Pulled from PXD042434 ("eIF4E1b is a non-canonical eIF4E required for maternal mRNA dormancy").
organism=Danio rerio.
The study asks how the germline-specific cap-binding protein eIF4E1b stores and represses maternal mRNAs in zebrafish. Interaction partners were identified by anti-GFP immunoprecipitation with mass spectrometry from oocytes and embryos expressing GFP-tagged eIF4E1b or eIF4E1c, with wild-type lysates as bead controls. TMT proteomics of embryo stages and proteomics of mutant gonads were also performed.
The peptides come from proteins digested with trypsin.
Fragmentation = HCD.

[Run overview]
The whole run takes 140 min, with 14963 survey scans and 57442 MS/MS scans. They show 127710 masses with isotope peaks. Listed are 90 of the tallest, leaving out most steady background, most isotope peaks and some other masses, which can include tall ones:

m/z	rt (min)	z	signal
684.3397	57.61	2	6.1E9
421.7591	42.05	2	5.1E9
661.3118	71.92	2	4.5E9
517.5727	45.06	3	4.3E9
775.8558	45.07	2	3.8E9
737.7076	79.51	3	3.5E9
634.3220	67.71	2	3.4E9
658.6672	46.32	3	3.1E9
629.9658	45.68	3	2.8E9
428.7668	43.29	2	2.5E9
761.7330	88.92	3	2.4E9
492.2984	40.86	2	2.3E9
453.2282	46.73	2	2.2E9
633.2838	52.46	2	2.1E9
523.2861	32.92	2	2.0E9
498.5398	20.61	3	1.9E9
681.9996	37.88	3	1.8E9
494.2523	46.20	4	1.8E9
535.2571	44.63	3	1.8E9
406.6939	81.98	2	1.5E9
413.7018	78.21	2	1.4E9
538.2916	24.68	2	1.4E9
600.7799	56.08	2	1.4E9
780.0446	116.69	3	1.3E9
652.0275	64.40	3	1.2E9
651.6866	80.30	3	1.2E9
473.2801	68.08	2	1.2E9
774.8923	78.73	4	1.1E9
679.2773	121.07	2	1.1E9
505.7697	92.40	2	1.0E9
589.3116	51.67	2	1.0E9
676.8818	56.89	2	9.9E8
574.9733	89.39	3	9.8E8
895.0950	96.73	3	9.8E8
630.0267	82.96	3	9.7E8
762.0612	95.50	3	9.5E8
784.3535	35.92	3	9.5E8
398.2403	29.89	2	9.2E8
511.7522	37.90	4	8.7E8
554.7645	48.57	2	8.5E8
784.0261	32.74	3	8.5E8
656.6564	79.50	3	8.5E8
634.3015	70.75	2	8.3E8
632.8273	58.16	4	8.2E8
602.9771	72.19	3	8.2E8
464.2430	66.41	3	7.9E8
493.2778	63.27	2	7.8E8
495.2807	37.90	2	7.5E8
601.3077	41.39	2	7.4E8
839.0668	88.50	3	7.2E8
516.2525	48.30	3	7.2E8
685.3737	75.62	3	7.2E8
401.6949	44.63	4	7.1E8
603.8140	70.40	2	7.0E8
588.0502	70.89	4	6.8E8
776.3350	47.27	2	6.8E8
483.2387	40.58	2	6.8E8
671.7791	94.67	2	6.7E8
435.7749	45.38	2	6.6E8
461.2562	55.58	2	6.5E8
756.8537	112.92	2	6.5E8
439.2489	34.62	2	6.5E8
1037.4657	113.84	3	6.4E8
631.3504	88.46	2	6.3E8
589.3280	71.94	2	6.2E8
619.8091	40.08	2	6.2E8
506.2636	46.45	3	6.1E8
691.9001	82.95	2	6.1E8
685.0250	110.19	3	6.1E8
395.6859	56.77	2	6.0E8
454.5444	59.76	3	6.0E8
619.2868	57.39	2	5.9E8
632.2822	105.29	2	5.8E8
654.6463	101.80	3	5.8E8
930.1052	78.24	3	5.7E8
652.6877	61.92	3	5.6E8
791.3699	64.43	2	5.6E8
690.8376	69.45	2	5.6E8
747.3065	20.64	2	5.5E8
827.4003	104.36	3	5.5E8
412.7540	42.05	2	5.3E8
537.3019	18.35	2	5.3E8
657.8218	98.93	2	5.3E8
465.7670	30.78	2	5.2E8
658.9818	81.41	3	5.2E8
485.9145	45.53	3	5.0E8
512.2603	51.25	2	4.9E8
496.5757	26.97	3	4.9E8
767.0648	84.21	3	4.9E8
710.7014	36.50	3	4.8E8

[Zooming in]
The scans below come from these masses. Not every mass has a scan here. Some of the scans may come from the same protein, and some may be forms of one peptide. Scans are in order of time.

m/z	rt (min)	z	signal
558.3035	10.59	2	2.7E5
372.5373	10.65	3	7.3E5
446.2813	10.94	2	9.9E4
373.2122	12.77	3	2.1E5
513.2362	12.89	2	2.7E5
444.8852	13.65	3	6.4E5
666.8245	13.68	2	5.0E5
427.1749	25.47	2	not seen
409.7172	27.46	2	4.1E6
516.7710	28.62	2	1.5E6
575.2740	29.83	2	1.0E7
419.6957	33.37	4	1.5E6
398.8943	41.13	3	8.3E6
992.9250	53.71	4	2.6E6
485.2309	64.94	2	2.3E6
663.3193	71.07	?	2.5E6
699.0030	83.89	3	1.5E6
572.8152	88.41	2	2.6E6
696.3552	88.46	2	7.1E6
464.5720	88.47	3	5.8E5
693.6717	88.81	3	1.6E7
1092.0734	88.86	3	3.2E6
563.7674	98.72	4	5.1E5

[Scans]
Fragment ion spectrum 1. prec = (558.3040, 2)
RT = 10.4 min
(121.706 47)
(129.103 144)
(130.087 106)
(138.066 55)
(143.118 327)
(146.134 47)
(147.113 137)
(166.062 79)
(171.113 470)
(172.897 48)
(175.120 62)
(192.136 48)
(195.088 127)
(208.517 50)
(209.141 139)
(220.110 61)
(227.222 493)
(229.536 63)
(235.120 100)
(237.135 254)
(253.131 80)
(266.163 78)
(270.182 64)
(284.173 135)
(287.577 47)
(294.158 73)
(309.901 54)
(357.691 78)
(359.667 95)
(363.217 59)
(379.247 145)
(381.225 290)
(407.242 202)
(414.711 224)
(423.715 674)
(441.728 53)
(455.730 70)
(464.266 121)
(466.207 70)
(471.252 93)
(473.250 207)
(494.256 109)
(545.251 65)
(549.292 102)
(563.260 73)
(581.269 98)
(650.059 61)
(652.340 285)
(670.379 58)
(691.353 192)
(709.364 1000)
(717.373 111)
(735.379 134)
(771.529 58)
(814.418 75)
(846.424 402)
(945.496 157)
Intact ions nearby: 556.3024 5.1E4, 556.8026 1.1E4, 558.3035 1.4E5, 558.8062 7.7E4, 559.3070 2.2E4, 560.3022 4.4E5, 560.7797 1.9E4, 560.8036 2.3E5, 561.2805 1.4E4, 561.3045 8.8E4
Leading candidate: AVVHGPSSPHK
Confidence: very high
Interpreted peaks: 129.10 y1-H2O | 130.09 y1-NH3 | 143.12 a2 | 147.11 y1 | 171.11 b2 | 195.09 int HG | 209.14 int VH-CO | 235.12 int PH | 237.14 int VH | 266.16 y2-H2O | 270.18 b3 | 284.17 y2 | 294.16 int VHG | 363.22 y3-H2O | 379.25 a4 | 381.23 y3 | 407.24 b4 | 414.71 y8-H2O²⁺ | 423.72 y8²⁺ | 464.27 b5 | 473.25 y9²⁺ | 652.34 y6 | 691.35 y7-H2O | 709.36 y7 | 717.37 b8-H2O | 735.38 b8 | 814.42 b9-H2O | 846.42 y8 | 945.50 y9

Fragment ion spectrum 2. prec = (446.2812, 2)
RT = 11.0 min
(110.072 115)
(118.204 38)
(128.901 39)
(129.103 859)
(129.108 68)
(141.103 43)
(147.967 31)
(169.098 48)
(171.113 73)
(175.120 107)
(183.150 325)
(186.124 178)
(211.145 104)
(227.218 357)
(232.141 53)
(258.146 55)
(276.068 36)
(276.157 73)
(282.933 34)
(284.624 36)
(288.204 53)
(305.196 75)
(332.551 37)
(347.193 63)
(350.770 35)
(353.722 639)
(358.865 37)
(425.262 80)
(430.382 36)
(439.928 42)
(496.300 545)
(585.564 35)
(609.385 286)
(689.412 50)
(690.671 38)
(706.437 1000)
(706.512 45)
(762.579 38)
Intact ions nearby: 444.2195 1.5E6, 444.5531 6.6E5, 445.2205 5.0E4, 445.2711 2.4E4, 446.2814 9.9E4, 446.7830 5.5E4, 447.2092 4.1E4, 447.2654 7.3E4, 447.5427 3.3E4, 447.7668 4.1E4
Leading candidate: GKPIAHLR
Confidence: very high
Interpreted peaks: 110.07 imm. H | 169.10 b2-NH3 | 175.12 y1 | 183.15 int PI-CO | 186.12 b2 | 211.15 int PI | 288.20 y2 | 305.20 y5²⁺ | 353.72 y6²⁺ | 425.26 y3 | 496.30 y4 | 609.39 y5 | 689.41 y6-NH3 | 706.44 y6

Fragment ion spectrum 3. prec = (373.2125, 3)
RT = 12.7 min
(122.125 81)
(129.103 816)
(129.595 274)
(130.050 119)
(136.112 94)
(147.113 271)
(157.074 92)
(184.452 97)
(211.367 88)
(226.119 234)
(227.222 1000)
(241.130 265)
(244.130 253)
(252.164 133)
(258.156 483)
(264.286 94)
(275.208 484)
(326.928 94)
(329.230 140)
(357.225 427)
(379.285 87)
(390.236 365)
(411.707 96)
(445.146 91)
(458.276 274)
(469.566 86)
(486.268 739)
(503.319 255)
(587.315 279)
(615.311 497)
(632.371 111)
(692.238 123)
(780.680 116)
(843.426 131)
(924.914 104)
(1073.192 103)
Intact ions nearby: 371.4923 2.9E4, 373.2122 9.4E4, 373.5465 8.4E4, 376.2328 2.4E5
Leading candidate: TRVEELDKK
Confidence: very high
Interpreted peaks: 129.10 y1-H2O | 129.60 y2-NH3²⁺ | 147.11 y1 | 241.13 b2-NH3 | 244.13 int DK | 252.16 y4²⁺ | 258.16 b2 | 275.21 y2 | 329.23 a3 | 357.23 b3 | 390.24 y3 | 458.28 a4 | 486.27 b4 | 503.32 y4 | 587.32 a5 | 615.31 b5 | 843.43 b7

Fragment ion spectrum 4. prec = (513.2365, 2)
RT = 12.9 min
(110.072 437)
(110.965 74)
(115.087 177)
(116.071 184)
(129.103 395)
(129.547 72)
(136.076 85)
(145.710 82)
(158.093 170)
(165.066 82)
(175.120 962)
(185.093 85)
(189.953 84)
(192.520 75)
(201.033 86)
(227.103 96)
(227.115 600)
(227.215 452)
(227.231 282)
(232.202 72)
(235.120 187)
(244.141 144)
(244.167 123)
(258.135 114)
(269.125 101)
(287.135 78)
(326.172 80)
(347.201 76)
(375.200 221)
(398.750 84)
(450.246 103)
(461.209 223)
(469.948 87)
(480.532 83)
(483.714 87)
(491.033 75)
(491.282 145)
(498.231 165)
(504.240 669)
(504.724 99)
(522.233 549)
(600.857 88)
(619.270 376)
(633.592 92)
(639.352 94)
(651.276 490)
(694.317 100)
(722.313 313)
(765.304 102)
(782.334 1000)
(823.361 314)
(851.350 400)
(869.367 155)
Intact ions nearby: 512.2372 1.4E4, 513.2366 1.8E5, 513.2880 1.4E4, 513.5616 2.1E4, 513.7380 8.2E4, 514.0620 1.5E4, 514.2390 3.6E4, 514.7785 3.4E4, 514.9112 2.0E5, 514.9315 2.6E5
Leading candidate: SRYDEAER
Confidence: very high
Interpreted peaks: 136.08 imm. Y | 158.09 y1-NH3 | 175.12 y1 | 227.12 b2-NH3 | 244.14 b2 | 287.14 y2-NH3 | 375.20 y3 | 461.21 y7-NH3²⁺ | 504.24 y4 | 504.72 p-NH3²⁺ | 522.23 b4 | 619.27 y5 | 651.28 b5 | 694.32 a6 | 722.31 b6 | 765.30 y6-NH3 | 782.33 y6 | 823.36 a7 | 851.35 b7

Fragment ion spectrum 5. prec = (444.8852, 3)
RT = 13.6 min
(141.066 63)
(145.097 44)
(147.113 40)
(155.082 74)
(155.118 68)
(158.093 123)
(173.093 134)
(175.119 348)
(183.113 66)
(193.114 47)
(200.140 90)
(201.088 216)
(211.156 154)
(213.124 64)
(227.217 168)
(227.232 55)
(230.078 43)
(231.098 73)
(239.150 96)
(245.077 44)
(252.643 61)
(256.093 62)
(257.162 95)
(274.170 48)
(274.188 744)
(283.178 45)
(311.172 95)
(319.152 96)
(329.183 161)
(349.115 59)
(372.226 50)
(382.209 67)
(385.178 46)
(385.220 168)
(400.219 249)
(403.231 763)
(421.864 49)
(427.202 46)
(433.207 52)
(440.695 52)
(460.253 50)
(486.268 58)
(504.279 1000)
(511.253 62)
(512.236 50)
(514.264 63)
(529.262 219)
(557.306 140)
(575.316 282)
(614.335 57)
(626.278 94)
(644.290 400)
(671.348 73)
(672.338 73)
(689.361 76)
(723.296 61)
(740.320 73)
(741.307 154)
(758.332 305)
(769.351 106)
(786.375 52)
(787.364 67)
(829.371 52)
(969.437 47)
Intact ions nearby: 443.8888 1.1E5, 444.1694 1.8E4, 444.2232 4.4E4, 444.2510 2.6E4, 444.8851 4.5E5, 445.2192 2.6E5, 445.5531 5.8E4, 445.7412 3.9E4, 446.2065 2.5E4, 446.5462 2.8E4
Leading candidate: KAEAEDNATEVR
Confidence: very high
Interpreted peaks: 145.10 int AT-CO | 155.08 int AT-H2O | 158.09 y1-NH3 | 173.09 int AT | 175.12 y1 | 183.11 b2-NH3 | 193.11 y3-H2O²⁺ | 200.14 b2 | 201.09 int AE | 230.08 int DN | 231.10 int TE | 245.08 int ED | 252.64 y4²⁺ | 257.16 y2-NH3 | 274.19 y2 | 311.17 b3-H2O | 329.18 b3 | 372.23 a4 | 382.21 b4-H2O | 385.22 y3-H2O | 400.22 b4 | 403.23 y3 | 486.27 y4-H2O | 504.28 y4 | 511.25 b5-H2O | 512.24 b5-NH3 | 529.26 b5 | 557.31 y5-H2O | 575.32 y5 | 626.28 b6-H2O | 644.29 b6 | 671.35 y6-H2O | 672.34 y6-NH3 | 689.36 y6 | 740.32 b7-H2O | 741.31 b7-NH3 | 758.33 b7 | 786.38 y7-H2O | 787.36 y7-NH3 | 829.37 b8

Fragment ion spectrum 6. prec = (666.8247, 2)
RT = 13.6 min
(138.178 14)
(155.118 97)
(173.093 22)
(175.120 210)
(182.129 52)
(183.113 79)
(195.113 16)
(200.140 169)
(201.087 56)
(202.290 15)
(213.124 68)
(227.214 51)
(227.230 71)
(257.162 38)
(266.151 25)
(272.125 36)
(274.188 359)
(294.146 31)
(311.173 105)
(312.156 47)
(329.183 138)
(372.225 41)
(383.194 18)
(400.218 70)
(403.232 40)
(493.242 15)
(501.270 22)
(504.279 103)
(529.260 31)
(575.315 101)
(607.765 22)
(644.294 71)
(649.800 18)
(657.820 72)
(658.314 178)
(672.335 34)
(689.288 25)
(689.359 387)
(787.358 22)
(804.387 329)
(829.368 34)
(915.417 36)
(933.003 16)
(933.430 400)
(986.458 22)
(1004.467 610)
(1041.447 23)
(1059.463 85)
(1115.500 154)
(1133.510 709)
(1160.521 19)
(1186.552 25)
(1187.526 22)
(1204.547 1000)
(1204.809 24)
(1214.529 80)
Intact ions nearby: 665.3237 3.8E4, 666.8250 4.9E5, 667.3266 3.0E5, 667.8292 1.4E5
Same neutral mass as scan 5, at another charge and at about the same time. Recurring here: that scan's b6, b8, y1, y2, y3, y4, y5 and y6.
Leading candidate: KAEAEDNATEVR
Confidence: very high
Interpreted peaks: 173.09 int AT | 175.12 y1 | 182.13 b2-H2O | 183.11 b2-NH3 | 200.14 b2 | 201.09 int AE | 257.16 y2-NH3 | 272.13 int AEA | 274.19 y2 | 311.17 b3-H2O | 312.16 b3-NH3 | 329.18 b3 | 372.23 a4 | 383.19 b4-NH3 | 400.22 b4 | 403.23 y3 | 501.27 a5 | 504.28 y4 | 529.26 b5 | 575.32 y5 | 644.29 b6 | 657.82 p-H2O²⁺ | 658.31 p-NH3²⁺ | 672.34 y6-NH3 | 689.36 y6 | 787.36 y7-NH3 | 804.39 y7 | 829.37 b8 | 915.42 y8-H2O | 933.43 y8 | 986.46 y9-H2O | 1004.47 y9 | 1041.45 b10-H2O | 1059.46 b10 | 1115.50 y10-H2O | 1133.51 y10 | 1187.53 y11-NH3 | 1204.55 y11

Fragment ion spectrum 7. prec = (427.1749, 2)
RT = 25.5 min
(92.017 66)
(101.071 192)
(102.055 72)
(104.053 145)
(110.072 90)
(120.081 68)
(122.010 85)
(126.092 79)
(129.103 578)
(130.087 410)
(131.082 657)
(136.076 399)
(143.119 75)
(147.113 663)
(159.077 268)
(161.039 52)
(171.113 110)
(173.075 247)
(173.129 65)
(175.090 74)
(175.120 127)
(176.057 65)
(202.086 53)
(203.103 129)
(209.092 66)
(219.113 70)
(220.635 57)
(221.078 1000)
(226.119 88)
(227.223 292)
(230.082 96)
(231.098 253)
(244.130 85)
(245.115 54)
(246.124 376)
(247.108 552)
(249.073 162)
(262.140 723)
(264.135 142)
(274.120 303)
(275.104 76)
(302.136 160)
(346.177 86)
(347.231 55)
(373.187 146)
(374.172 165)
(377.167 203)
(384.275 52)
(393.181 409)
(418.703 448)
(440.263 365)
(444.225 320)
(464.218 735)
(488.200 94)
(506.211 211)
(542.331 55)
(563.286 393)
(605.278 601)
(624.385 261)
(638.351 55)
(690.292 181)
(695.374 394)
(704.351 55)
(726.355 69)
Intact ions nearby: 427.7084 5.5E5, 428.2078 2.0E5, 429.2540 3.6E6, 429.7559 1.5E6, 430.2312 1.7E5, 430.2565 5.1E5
Leading candidate: C[+45.9877]VVEDDK
Confidence: high
Interpreted peaks: 102.06 imm. E | 122.01 a1 | 129.10 y1-H2O | 130.09 y1-NH3 | 147.11 y1 | 221.08 a2 | 244.13 y2-H2O | 245.12 y2-NH3 | 249.07 b2 | 262.14 y2 | 377.17 y3 | 488.20 y4-H2O | 506.21 y4 | 605.28 y5 | 704.35 y6

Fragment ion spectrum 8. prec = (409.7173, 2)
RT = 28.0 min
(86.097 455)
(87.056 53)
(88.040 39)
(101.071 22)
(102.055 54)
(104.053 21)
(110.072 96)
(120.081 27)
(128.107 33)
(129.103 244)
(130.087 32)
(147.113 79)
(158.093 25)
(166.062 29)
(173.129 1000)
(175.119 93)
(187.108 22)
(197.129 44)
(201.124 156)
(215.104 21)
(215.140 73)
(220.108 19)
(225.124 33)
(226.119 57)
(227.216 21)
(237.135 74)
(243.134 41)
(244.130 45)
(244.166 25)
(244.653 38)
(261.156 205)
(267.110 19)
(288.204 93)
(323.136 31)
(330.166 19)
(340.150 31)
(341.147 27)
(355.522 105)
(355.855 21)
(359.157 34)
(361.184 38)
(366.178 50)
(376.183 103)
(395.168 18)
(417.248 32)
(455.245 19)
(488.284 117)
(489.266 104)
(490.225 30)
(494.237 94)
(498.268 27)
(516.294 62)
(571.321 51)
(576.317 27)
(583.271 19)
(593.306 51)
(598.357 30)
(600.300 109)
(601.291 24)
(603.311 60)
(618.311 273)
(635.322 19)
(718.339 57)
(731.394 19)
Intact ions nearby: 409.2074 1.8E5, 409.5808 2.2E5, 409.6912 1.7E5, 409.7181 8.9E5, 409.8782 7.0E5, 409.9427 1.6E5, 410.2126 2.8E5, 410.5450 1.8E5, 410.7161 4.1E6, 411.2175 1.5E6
Leading candidate: SLELDNK
Confidence: very high
Interpreted peaks: 86.10 imm. L/I | 87.06 imm. N | 88.04 imm. D | 102.06 imm. E | 129.10 y1-H2O | 130.09 y1-NH3 | 147.11 y1 | 173.13 a2 | 201.12 b2 | 215.14 int LE-CO | 225.12 int LE-H2O | 243.13 int LE | 244.13 y2-NH3 | 261.16 y2 | 330.17 b3 | 359.16 y3-NH3 | 376.18 y3 | 489.27 y4 | 600.30 y5-H2O | 618.31 y5 | 731.39 y6
Probably co-isolated: VHEQVM(ox)AEIR, charge 3, m/z 409.88; its peaks: 175.12 y1 | 237.14 b2 | 288.20 y2 | 366.18 b3 | 417.25 y3 | 488.28 y4 | 494.24 b4 | 593.31 b5 | 635.32 y5

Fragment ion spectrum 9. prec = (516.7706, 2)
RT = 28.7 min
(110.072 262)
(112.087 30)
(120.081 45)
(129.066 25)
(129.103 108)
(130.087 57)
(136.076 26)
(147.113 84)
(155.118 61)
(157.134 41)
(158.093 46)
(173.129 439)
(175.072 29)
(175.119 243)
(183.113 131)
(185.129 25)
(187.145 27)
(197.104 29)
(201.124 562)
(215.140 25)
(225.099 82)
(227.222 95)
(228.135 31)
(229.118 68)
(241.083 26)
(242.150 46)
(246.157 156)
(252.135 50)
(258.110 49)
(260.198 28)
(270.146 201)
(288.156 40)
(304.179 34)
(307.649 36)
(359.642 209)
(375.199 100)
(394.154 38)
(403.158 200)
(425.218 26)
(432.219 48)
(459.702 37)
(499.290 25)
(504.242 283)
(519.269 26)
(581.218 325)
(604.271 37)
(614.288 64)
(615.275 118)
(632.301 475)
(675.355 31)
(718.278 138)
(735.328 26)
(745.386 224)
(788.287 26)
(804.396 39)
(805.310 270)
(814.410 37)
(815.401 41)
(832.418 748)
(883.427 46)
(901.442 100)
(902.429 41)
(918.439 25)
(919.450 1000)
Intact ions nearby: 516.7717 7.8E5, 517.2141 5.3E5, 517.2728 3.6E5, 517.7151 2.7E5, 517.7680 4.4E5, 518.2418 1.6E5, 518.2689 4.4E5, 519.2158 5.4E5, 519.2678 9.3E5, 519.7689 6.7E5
Leading candidate: ISSLQEEAR
Confidence: very high
Interpreted peaks: 112.09 imm. R-NH3 | 158.09 y1-NH3 | 173.13 a2 | 175.07 int SS | 175.12 y1 | 183.11 b2-H2O | 201.12 b2 | 242.15 int LQ | 246.16 y2 | 258.11 int QE | 270.15 b3-H2O | 288.16 b3 | 307.65 y5-H2O²⁺ | 375.20 y3 | 504.24 y4 | 614.29 y5-H2O | 615.28 y5-NH3 | 632.30 y5 | 745.39 y6 | 814.41 y7-H2O | 832.42 y7 | 901.44 y8-H2O | 902.43 y8-NH3 | 919.45 y8

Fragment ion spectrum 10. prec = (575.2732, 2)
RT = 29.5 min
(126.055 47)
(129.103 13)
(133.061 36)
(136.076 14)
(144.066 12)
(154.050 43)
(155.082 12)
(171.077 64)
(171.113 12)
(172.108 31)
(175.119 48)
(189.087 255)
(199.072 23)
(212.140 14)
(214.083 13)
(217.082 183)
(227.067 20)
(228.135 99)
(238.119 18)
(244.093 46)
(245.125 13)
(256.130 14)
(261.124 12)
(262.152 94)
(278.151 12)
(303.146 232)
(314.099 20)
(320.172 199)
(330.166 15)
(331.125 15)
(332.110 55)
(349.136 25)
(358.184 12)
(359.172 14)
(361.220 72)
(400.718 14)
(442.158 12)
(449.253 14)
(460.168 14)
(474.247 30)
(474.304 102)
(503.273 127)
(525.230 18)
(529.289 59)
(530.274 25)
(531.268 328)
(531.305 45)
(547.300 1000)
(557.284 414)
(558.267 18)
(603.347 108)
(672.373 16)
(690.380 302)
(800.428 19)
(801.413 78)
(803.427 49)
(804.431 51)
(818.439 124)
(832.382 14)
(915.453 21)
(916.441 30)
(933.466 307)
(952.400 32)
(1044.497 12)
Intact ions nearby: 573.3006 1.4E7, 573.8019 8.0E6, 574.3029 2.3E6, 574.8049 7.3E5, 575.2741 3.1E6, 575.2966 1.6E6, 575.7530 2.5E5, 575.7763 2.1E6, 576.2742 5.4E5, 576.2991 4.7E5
Leading candidate: SEDQSELVSR
Confidence: very high
Interpreted peaks: 175.12 y1 | 189.09 a2 | 199.07 b2-H2O | 217.08 b2 | 245.13 y2-NH3 | 262.15 y2 | 314.10 b3-H2O | 330.17 int SEL | 331.13 int DQS | 332.11 b3 | 361.22 y3 | 400.72 y7-H2O²⁺ | 442.16 b4-H2O | 460.17 b4 | 474.30 y4 | 603.35 y5 | 672.37 y6-H2O | 690.38 y6 | 800.43 y7-H2O | 801.41 y7-NH3 | 818.44 y7 | 915.45 y8-H2O | 916.44 y8-NH3 | 933.47 y8 | 1044.50 y9-H2O

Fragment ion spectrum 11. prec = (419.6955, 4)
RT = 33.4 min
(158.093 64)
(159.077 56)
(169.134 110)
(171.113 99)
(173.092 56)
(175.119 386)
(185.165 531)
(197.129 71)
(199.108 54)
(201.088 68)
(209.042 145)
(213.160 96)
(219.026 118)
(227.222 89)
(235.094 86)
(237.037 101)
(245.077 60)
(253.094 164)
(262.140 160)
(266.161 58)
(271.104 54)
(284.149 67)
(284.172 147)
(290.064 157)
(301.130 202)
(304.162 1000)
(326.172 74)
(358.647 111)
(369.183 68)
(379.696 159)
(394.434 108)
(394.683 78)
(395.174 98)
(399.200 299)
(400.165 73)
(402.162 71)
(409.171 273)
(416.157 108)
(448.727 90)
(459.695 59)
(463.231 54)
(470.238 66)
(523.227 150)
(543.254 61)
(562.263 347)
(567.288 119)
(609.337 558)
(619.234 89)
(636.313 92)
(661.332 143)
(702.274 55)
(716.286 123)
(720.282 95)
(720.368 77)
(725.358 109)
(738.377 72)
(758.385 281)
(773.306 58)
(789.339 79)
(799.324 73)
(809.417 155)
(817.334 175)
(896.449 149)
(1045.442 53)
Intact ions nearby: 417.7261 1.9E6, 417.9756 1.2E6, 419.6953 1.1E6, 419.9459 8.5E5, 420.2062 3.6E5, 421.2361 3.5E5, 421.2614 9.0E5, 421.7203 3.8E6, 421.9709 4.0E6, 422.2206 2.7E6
Leading candidate: TPSRPEC[+45.9877]TPVYHDK
Confidence: high
Interpreted peaks: 171.11 a2 | 199.11 b2 | 262.14 y2 | 379.70 y6²⁺ | 394.43 y13⁴⁺ | 394.68 y13⁴⁺ isotope | 399.20 y3 | 400.17 b7-H2O²⁺ | 409.17 b7²⁺ | 416.16 int YHD | 459.70 b8²⁺ | 470.24 int SRPE | 562.26 y4 | 567.29 int PSRPE | 661.33 y5 | 716.29 int PSRPEC[+45.9877] | 758.39 y6 | 789.34 a7 | 799.32 b7-H2O | 817.33 b7

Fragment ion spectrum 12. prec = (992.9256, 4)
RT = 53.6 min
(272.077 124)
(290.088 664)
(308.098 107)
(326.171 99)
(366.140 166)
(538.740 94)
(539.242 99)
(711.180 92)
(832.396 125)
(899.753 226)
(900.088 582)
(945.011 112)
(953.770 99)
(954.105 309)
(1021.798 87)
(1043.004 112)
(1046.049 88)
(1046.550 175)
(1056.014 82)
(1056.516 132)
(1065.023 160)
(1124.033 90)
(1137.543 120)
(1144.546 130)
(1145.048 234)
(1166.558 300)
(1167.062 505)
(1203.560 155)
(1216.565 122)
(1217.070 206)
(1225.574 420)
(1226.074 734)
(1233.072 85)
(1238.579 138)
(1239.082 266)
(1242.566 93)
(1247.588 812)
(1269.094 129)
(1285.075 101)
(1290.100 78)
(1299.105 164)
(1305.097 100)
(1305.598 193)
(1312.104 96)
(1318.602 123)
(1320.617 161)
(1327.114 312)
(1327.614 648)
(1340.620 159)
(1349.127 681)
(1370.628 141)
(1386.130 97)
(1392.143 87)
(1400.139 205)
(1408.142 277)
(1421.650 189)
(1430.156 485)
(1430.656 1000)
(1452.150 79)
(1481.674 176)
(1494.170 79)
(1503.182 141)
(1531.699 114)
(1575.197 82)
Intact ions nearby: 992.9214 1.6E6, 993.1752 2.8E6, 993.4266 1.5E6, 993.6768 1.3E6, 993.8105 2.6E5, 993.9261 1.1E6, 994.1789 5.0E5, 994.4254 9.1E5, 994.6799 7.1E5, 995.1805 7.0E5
Leading candidate: not identified

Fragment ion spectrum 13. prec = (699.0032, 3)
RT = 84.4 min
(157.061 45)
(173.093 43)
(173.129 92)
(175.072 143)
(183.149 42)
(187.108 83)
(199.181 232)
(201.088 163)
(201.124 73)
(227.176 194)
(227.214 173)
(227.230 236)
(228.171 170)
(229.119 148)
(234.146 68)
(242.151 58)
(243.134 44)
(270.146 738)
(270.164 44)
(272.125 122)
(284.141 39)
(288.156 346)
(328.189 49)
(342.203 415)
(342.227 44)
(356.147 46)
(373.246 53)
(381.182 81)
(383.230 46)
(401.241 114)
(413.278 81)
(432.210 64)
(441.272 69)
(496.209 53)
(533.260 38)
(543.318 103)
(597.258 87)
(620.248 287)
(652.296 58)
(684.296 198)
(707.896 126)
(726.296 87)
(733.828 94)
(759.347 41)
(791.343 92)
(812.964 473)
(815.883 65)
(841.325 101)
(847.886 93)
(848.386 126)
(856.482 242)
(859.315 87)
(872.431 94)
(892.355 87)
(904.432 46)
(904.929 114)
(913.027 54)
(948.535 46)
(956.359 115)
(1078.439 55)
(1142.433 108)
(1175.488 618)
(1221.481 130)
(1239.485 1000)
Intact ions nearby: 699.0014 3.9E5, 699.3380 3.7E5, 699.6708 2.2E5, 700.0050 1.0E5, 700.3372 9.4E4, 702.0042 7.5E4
Leading candidate: SSILLDVKPWDDETDM(ox)SK
Confidence: very high
Interpreted peaks: 157.06 b2-H2O | 173.13 int SI-CO | 175.07 b2 | 199.18 int IL-CO | 201.12 int SI | 227.18 int IL | 228.17 int VK | 229.12 int LD | 234.15 y2 | 270.15 b3-H2O | 284.14 int PW | 288.16 b3 | 328.19 int LDV | 342.20 int LLD | 373.25 a4 | 381.18 y3 | 383.23 b4-H2O | 401.24 b4 | 432.21 y4-CH4SO | 441.27 int LLDV | 496.21 y4 | 533.26 y5-CH4SO | 597.26 y5 | 620.25 y10²⁺ | 652.30 y11-CH4SO²⁺ | 684.30 y11²⁺ | 726.30 y6 | 733.83 y12²⁺ | 759.35 y13-CH4SO²⁺ | 791.34 y13²⁺ | 815.88 y14-CH4SO²⁺ | 841.33 y7 | 847.89 y14²⁺ | 848.39 y14²⁺ isotope | 872.43 y15-CH4SO²⁺ | 892.36 y8-CH4SO | 904.43 y15²⁺ | 956.36 y8 | 1078.44 y9-CH4SO | 1142.43 y9 | 1175.49 y10-CH4SO | 1221.48 y10-H2O | 1239.49 y10

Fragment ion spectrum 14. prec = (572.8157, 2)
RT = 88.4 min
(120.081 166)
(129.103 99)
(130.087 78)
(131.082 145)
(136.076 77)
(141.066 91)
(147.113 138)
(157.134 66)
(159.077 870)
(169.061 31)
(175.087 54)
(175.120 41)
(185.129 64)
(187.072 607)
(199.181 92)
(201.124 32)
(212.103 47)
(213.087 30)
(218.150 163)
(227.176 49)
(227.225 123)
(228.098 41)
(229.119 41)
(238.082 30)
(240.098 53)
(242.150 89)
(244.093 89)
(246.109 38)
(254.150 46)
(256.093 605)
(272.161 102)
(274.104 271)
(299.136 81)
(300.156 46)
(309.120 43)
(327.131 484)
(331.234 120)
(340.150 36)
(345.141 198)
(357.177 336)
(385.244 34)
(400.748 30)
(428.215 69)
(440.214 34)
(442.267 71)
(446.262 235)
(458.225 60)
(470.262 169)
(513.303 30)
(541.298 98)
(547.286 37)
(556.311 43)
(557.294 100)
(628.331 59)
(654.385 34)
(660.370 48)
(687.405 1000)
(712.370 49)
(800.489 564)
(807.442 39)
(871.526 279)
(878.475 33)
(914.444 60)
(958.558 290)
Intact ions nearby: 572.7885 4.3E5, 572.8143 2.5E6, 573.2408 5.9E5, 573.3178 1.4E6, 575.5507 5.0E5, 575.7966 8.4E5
Leading candidate: DASAILQDIAK
Confidence: very high
Interpreted peaks: 129.10 y1-H2O | 130.09 y1-NH3 | 147.11 y1 | 157.13 int AI-CO | 159.08 a2 | 169.06 b2-H2O | 185.13 int AI | 187.07 b2 | 199.18 int IL-CO | 201.12 y2-NH3 | 218.15 y2 | 227.18 int IL | 229.12 int DI | 242.15 int LQ | 244.09 int QD | 246.11 a3 | 254.15 int SAI-H2O | 256.09 b3-H2O | 272.16 int SAI | 274.10 b3 | 300.16 int DIA | 327.13 b4-H2O | 331.23 y3 | 345.14 b4 | 357.18 int LQD | 385.24 int SAIL | 400.75 y7²⁺ | 428.22 int QDIA | 440.21 b5-H2O | 446.26 y4 | 458.23 b5 | 470.26 int ILQD | 556.31 y5-H2O | 557.29 y5-NH3 | 687.41 y6 | 800.49 y7 | 871.53 y8 | 958.56 y9

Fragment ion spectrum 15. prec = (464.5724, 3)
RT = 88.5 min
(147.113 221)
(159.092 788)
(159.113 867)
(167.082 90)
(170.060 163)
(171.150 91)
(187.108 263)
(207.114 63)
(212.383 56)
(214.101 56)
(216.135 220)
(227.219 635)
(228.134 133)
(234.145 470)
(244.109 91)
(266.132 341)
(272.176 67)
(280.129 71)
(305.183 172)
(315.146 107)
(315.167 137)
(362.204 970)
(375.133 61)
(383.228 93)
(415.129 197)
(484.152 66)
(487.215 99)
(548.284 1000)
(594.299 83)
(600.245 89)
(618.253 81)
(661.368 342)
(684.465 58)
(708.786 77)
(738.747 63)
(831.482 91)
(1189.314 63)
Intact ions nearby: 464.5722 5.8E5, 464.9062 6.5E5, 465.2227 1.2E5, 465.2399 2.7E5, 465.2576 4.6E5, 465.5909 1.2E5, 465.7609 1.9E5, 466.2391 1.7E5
Leading candidate: SVQMDGLLWGASK
Confidence: very high
Interpreted peaks: 147.11 y1 | 159.09 imm. W | 159.11 a2 | 187.11 b2 | 216.14 y2-H2O | 228.13 int VQ | 234.15 y2 | 244.11 int WG | 266.13 y5-NH3²⁺ | 305.18 y3 | 315.15 int WGA | 315.17 b3 | 362.20 y4 | 375.13 int QMD | 548.28 y5 | 594.30 y11-H2O²⁺ | 600.25 b6-H2O | 618.25 b6 | 661.37 y6 | 831.48 y8

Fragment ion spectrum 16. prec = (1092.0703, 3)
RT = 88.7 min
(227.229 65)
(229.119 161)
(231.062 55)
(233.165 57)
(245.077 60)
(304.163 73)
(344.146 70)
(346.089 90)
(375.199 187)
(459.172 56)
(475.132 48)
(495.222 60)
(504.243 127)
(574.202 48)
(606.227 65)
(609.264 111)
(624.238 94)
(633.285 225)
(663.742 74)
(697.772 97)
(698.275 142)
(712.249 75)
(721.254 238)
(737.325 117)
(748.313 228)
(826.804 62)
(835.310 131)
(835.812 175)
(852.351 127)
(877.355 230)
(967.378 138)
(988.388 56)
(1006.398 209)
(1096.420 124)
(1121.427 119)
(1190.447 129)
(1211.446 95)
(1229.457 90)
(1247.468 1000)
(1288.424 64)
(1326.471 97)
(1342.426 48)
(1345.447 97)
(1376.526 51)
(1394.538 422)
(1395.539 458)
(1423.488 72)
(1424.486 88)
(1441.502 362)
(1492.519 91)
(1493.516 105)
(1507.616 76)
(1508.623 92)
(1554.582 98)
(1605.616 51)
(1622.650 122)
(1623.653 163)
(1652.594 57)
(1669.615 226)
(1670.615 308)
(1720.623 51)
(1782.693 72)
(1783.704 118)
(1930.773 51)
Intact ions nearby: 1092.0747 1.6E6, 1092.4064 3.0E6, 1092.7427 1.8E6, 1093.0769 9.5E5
Leading candidate: VEEHNGADDEDDDIDLFGS(ph)DEEDEEAER
Confidence: very high
Interpreted peaks: 229.12 b2 | 231.06 int DD | 245.08 int DE | 304.16 y2 | 344.15 int DDI | 346.09 int DDD | 375.20 y3 | 459.17 int DDDI | 475.13 int DDED | 495.22 b4 | 504.24 y4 | 606.23 b11²⁺ | 609.26 b5 | 624.24 y11-H3PO4²⁺ | 633.29 y5 | 663.74 b12²⁺ | 697.77 y12-H3PO4²⁺ | 698.28 y12-H3PO4²⁺ isotope | 712.25 b13-H2O²⁺ | 721.25 b13²⁺ | 737.33 b7 | 748.31 y6 | 826.80 b15-NH3²⁺ | 835.31 b15²⁺ | 835.81 b15²⁺ isotope | 852.35 b8 | 877.36 y7 | 967.38 b9 | 988.39 y8-H2O | 1006.40 y8 | 1096.42 b10 | 1121.43 y9 | 1190.45 y10-H3PO4 | 1211.45 b11 | 1247.47 y11-H3PO4 | 1288.42 y10 | 1326.47 b12 | 1345.45 y11 | 1394.54 y12-H3PO4 | 1395.54 y12-H3PO4 isotope | 1423.49 b13-H2O | 1424.49 b13-NH3 | 1441.50 b13 | 1492.52 y12 | 1493.52 y12 isotope | 1507.62 y13-H3PO4 | 1508.62 y13-H3PO4 isotope | 1554.58 b14 | 1622.65 y14-H3PO4 | 1623.65 y14-H3PO4 isotope | 1652.59 b15-NH3 | 1669.62 b15 | 1670.62 b15 isotope | 1720.62 y14 | 1782.69 b16 | 1783.70 b16 isotope

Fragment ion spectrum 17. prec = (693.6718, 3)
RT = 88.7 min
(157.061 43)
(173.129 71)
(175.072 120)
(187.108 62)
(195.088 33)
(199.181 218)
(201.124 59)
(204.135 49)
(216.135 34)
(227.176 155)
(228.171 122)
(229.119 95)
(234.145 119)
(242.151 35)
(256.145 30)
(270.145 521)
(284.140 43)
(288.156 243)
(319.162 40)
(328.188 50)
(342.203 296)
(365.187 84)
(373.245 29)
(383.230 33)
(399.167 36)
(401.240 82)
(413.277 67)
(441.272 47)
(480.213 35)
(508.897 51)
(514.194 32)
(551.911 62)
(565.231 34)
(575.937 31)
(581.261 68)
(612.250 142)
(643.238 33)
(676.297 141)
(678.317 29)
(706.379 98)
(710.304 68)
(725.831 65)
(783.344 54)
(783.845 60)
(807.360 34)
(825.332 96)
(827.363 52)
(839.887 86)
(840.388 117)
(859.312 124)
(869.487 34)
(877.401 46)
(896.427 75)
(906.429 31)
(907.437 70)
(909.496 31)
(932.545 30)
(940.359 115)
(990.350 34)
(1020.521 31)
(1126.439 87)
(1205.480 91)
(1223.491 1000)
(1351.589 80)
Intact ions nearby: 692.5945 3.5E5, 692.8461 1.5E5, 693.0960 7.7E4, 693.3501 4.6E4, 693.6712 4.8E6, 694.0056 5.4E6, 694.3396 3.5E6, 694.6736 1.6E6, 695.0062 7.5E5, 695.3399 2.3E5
Against scan 13, this peptide measures about 15.99 Da lighter. Recurring here: that scan's b2, b3, b4 and y2. Shifted by that mass: scan 13's y3 to 365.19, y4 to 480.21, y5 to 581.26, y6 to 710.30, y7 to 825.33.
Leading candidate: SSILLDVKPWDDETDMSK
Confidence: very high
Interpreted peaks: 157.06 b2-H2O | 173.13 int SI-CO | 175.07 b2 | 199.18 int IL-CO | 201.12 int SI | 216.14 y2-H2O | 227.18 int IL | 228.17 int VK | 229.12 int LD | 234.15 y2 | 256.15 int PW-CO | 270.15 b3-H2O | 284.14 int PW | 288.16 b3 | 328.19 int LDV | 342.20 int LLD | 365.19 y3 | 373.25 a4 | 383.23 b4-H2O | 399.17 int PWD | 401.24 b4 | 441.27 int LLDV | 480.21 y4 | 514.19 int PWDD | 581.26 y5 | 612.25 y10²⁺ | 643.24 int PWDDE | 676.30 y11²⁺ | 710.30 y6 | 725.83 y12²⁺ | 783.34 y13²⁺ | 783.85 y13²⁺ isotope | 825.33 y7 | 839.89 y14²⁺ | 840.39 y14²⁺ isotope | 896.43 y15²⁺ | 940.36 y8 | 1126.44 y9 | 1205.48 y10-H2O | 1223.49 y10 | 1351.59 y11

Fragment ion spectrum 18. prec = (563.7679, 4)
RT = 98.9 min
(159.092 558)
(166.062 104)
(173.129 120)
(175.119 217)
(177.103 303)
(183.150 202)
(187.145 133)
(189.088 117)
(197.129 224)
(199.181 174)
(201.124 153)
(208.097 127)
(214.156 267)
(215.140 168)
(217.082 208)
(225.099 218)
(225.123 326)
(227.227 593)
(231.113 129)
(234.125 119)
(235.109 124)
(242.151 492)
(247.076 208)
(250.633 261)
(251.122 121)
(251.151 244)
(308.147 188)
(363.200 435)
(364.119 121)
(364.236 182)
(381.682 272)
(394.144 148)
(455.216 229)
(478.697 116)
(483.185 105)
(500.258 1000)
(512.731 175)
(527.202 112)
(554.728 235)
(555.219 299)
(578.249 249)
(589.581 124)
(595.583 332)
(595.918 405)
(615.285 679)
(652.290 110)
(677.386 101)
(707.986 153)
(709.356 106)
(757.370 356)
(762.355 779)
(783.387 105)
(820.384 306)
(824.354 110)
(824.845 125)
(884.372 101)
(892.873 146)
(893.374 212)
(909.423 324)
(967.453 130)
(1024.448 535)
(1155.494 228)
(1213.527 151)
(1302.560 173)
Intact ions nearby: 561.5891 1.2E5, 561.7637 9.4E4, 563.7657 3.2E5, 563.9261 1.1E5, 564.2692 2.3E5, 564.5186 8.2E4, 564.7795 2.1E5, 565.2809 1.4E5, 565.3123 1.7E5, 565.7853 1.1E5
Leading candidate: LQILHSEEFMDFFDHSTR
Confidence: very high
Interpreted peaks: 175.12 y1 | 189.09 int ST | 214.16 a2 | 217.08 int SE | 225.10 int HS | 225.12 b2-NH3 | 242.15 b2 | 247.08 int MD | 250.63 y4²⁺ | 251.15 int LH | 308.15 y5²⁺ | 363.20 y3 | 364.24 int ILH | 381.68 y6²⁺ | 394.14 int FMD | 455.22 y7²⁺ | 483.19 int HSEE | 500.26 y4 | 512.73 y8²⁺ | 578.25 y9²⁺ | 595.58 y14³⁺ | 595.92 y14³⁺ isotope | 615.29 y5 | 762.36 y6 | 892.87 y14²⁺ | 893.37 y14²⁺ isotope | 909.42 y7 | 1024.45 y8 | 1155.49 y9 | 1302.56 y10

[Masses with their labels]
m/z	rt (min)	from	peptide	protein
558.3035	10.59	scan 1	AVVHGPSSPHK	tdrd9
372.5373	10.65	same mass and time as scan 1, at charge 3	AVVHGPSSPHK	tdrd9
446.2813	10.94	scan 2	GKPIAHLR	tdrd9
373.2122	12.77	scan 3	TRVEELDKK	smc3
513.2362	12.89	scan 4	SRYDEAER	eef1da
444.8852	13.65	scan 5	KAEAEDNATEVR	tdrd9
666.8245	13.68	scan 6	KAEAEDNATEVR	tdrd9
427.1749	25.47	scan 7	C[+45.9877]VVEDDK	eef1da
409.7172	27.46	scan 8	SLELDNK	eef1da
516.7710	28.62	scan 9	ISSLQEEAR	tdrd9
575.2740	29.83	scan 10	SEDQSELVSR	eef1da
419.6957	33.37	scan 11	TPSRPEC[+45.9877]TPVYHDK	tdrd9
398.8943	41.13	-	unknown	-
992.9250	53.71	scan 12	unknown	-
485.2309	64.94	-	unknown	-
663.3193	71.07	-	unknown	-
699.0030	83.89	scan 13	SSILLDVKPWDDETDM(ox)SK	eef1da
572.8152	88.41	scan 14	DASAILQDIAK	eef1da
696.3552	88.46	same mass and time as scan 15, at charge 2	SVQMDGLLWGASK	eef1da
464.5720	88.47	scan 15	SVQMDGLLWGASK	eef1da
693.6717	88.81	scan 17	SSILLDVKPWDDETDMSK	eef1da
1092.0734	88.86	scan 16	VEEHNGADDEDDDIDLFGS(ph)DEEDEEAER	eef1da
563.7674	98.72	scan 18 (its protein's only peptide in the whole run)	LQILHSEEFMDFFDHSTR	dync1i2a (rests on one peptide)

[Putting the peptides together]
- Scans 1, 2, 5, 6, 9 and 11: 5 peptides of ATP-dependent RNA helicase TDRD9 (tdrd9, B8A4F4). These scans cover residues 31-42, 816-823, 1108-1118, 1273-1281 and 1291-1304 of its 1342 residues.
- Scans 4, 7, 8, 10, 13, 14, 15, 16 and 17: 8 peptides of Eukaryotic translation elongation factor 1 delta a (Guanine nucleotide exchange protein) isoform X1 (eef1da, A0A8M6Z1P2). These scans cover residues 189-196, 213-223, 263-272, 275-281, 328-355, 378-395, 402-414 and 429-435 of its 463 residues.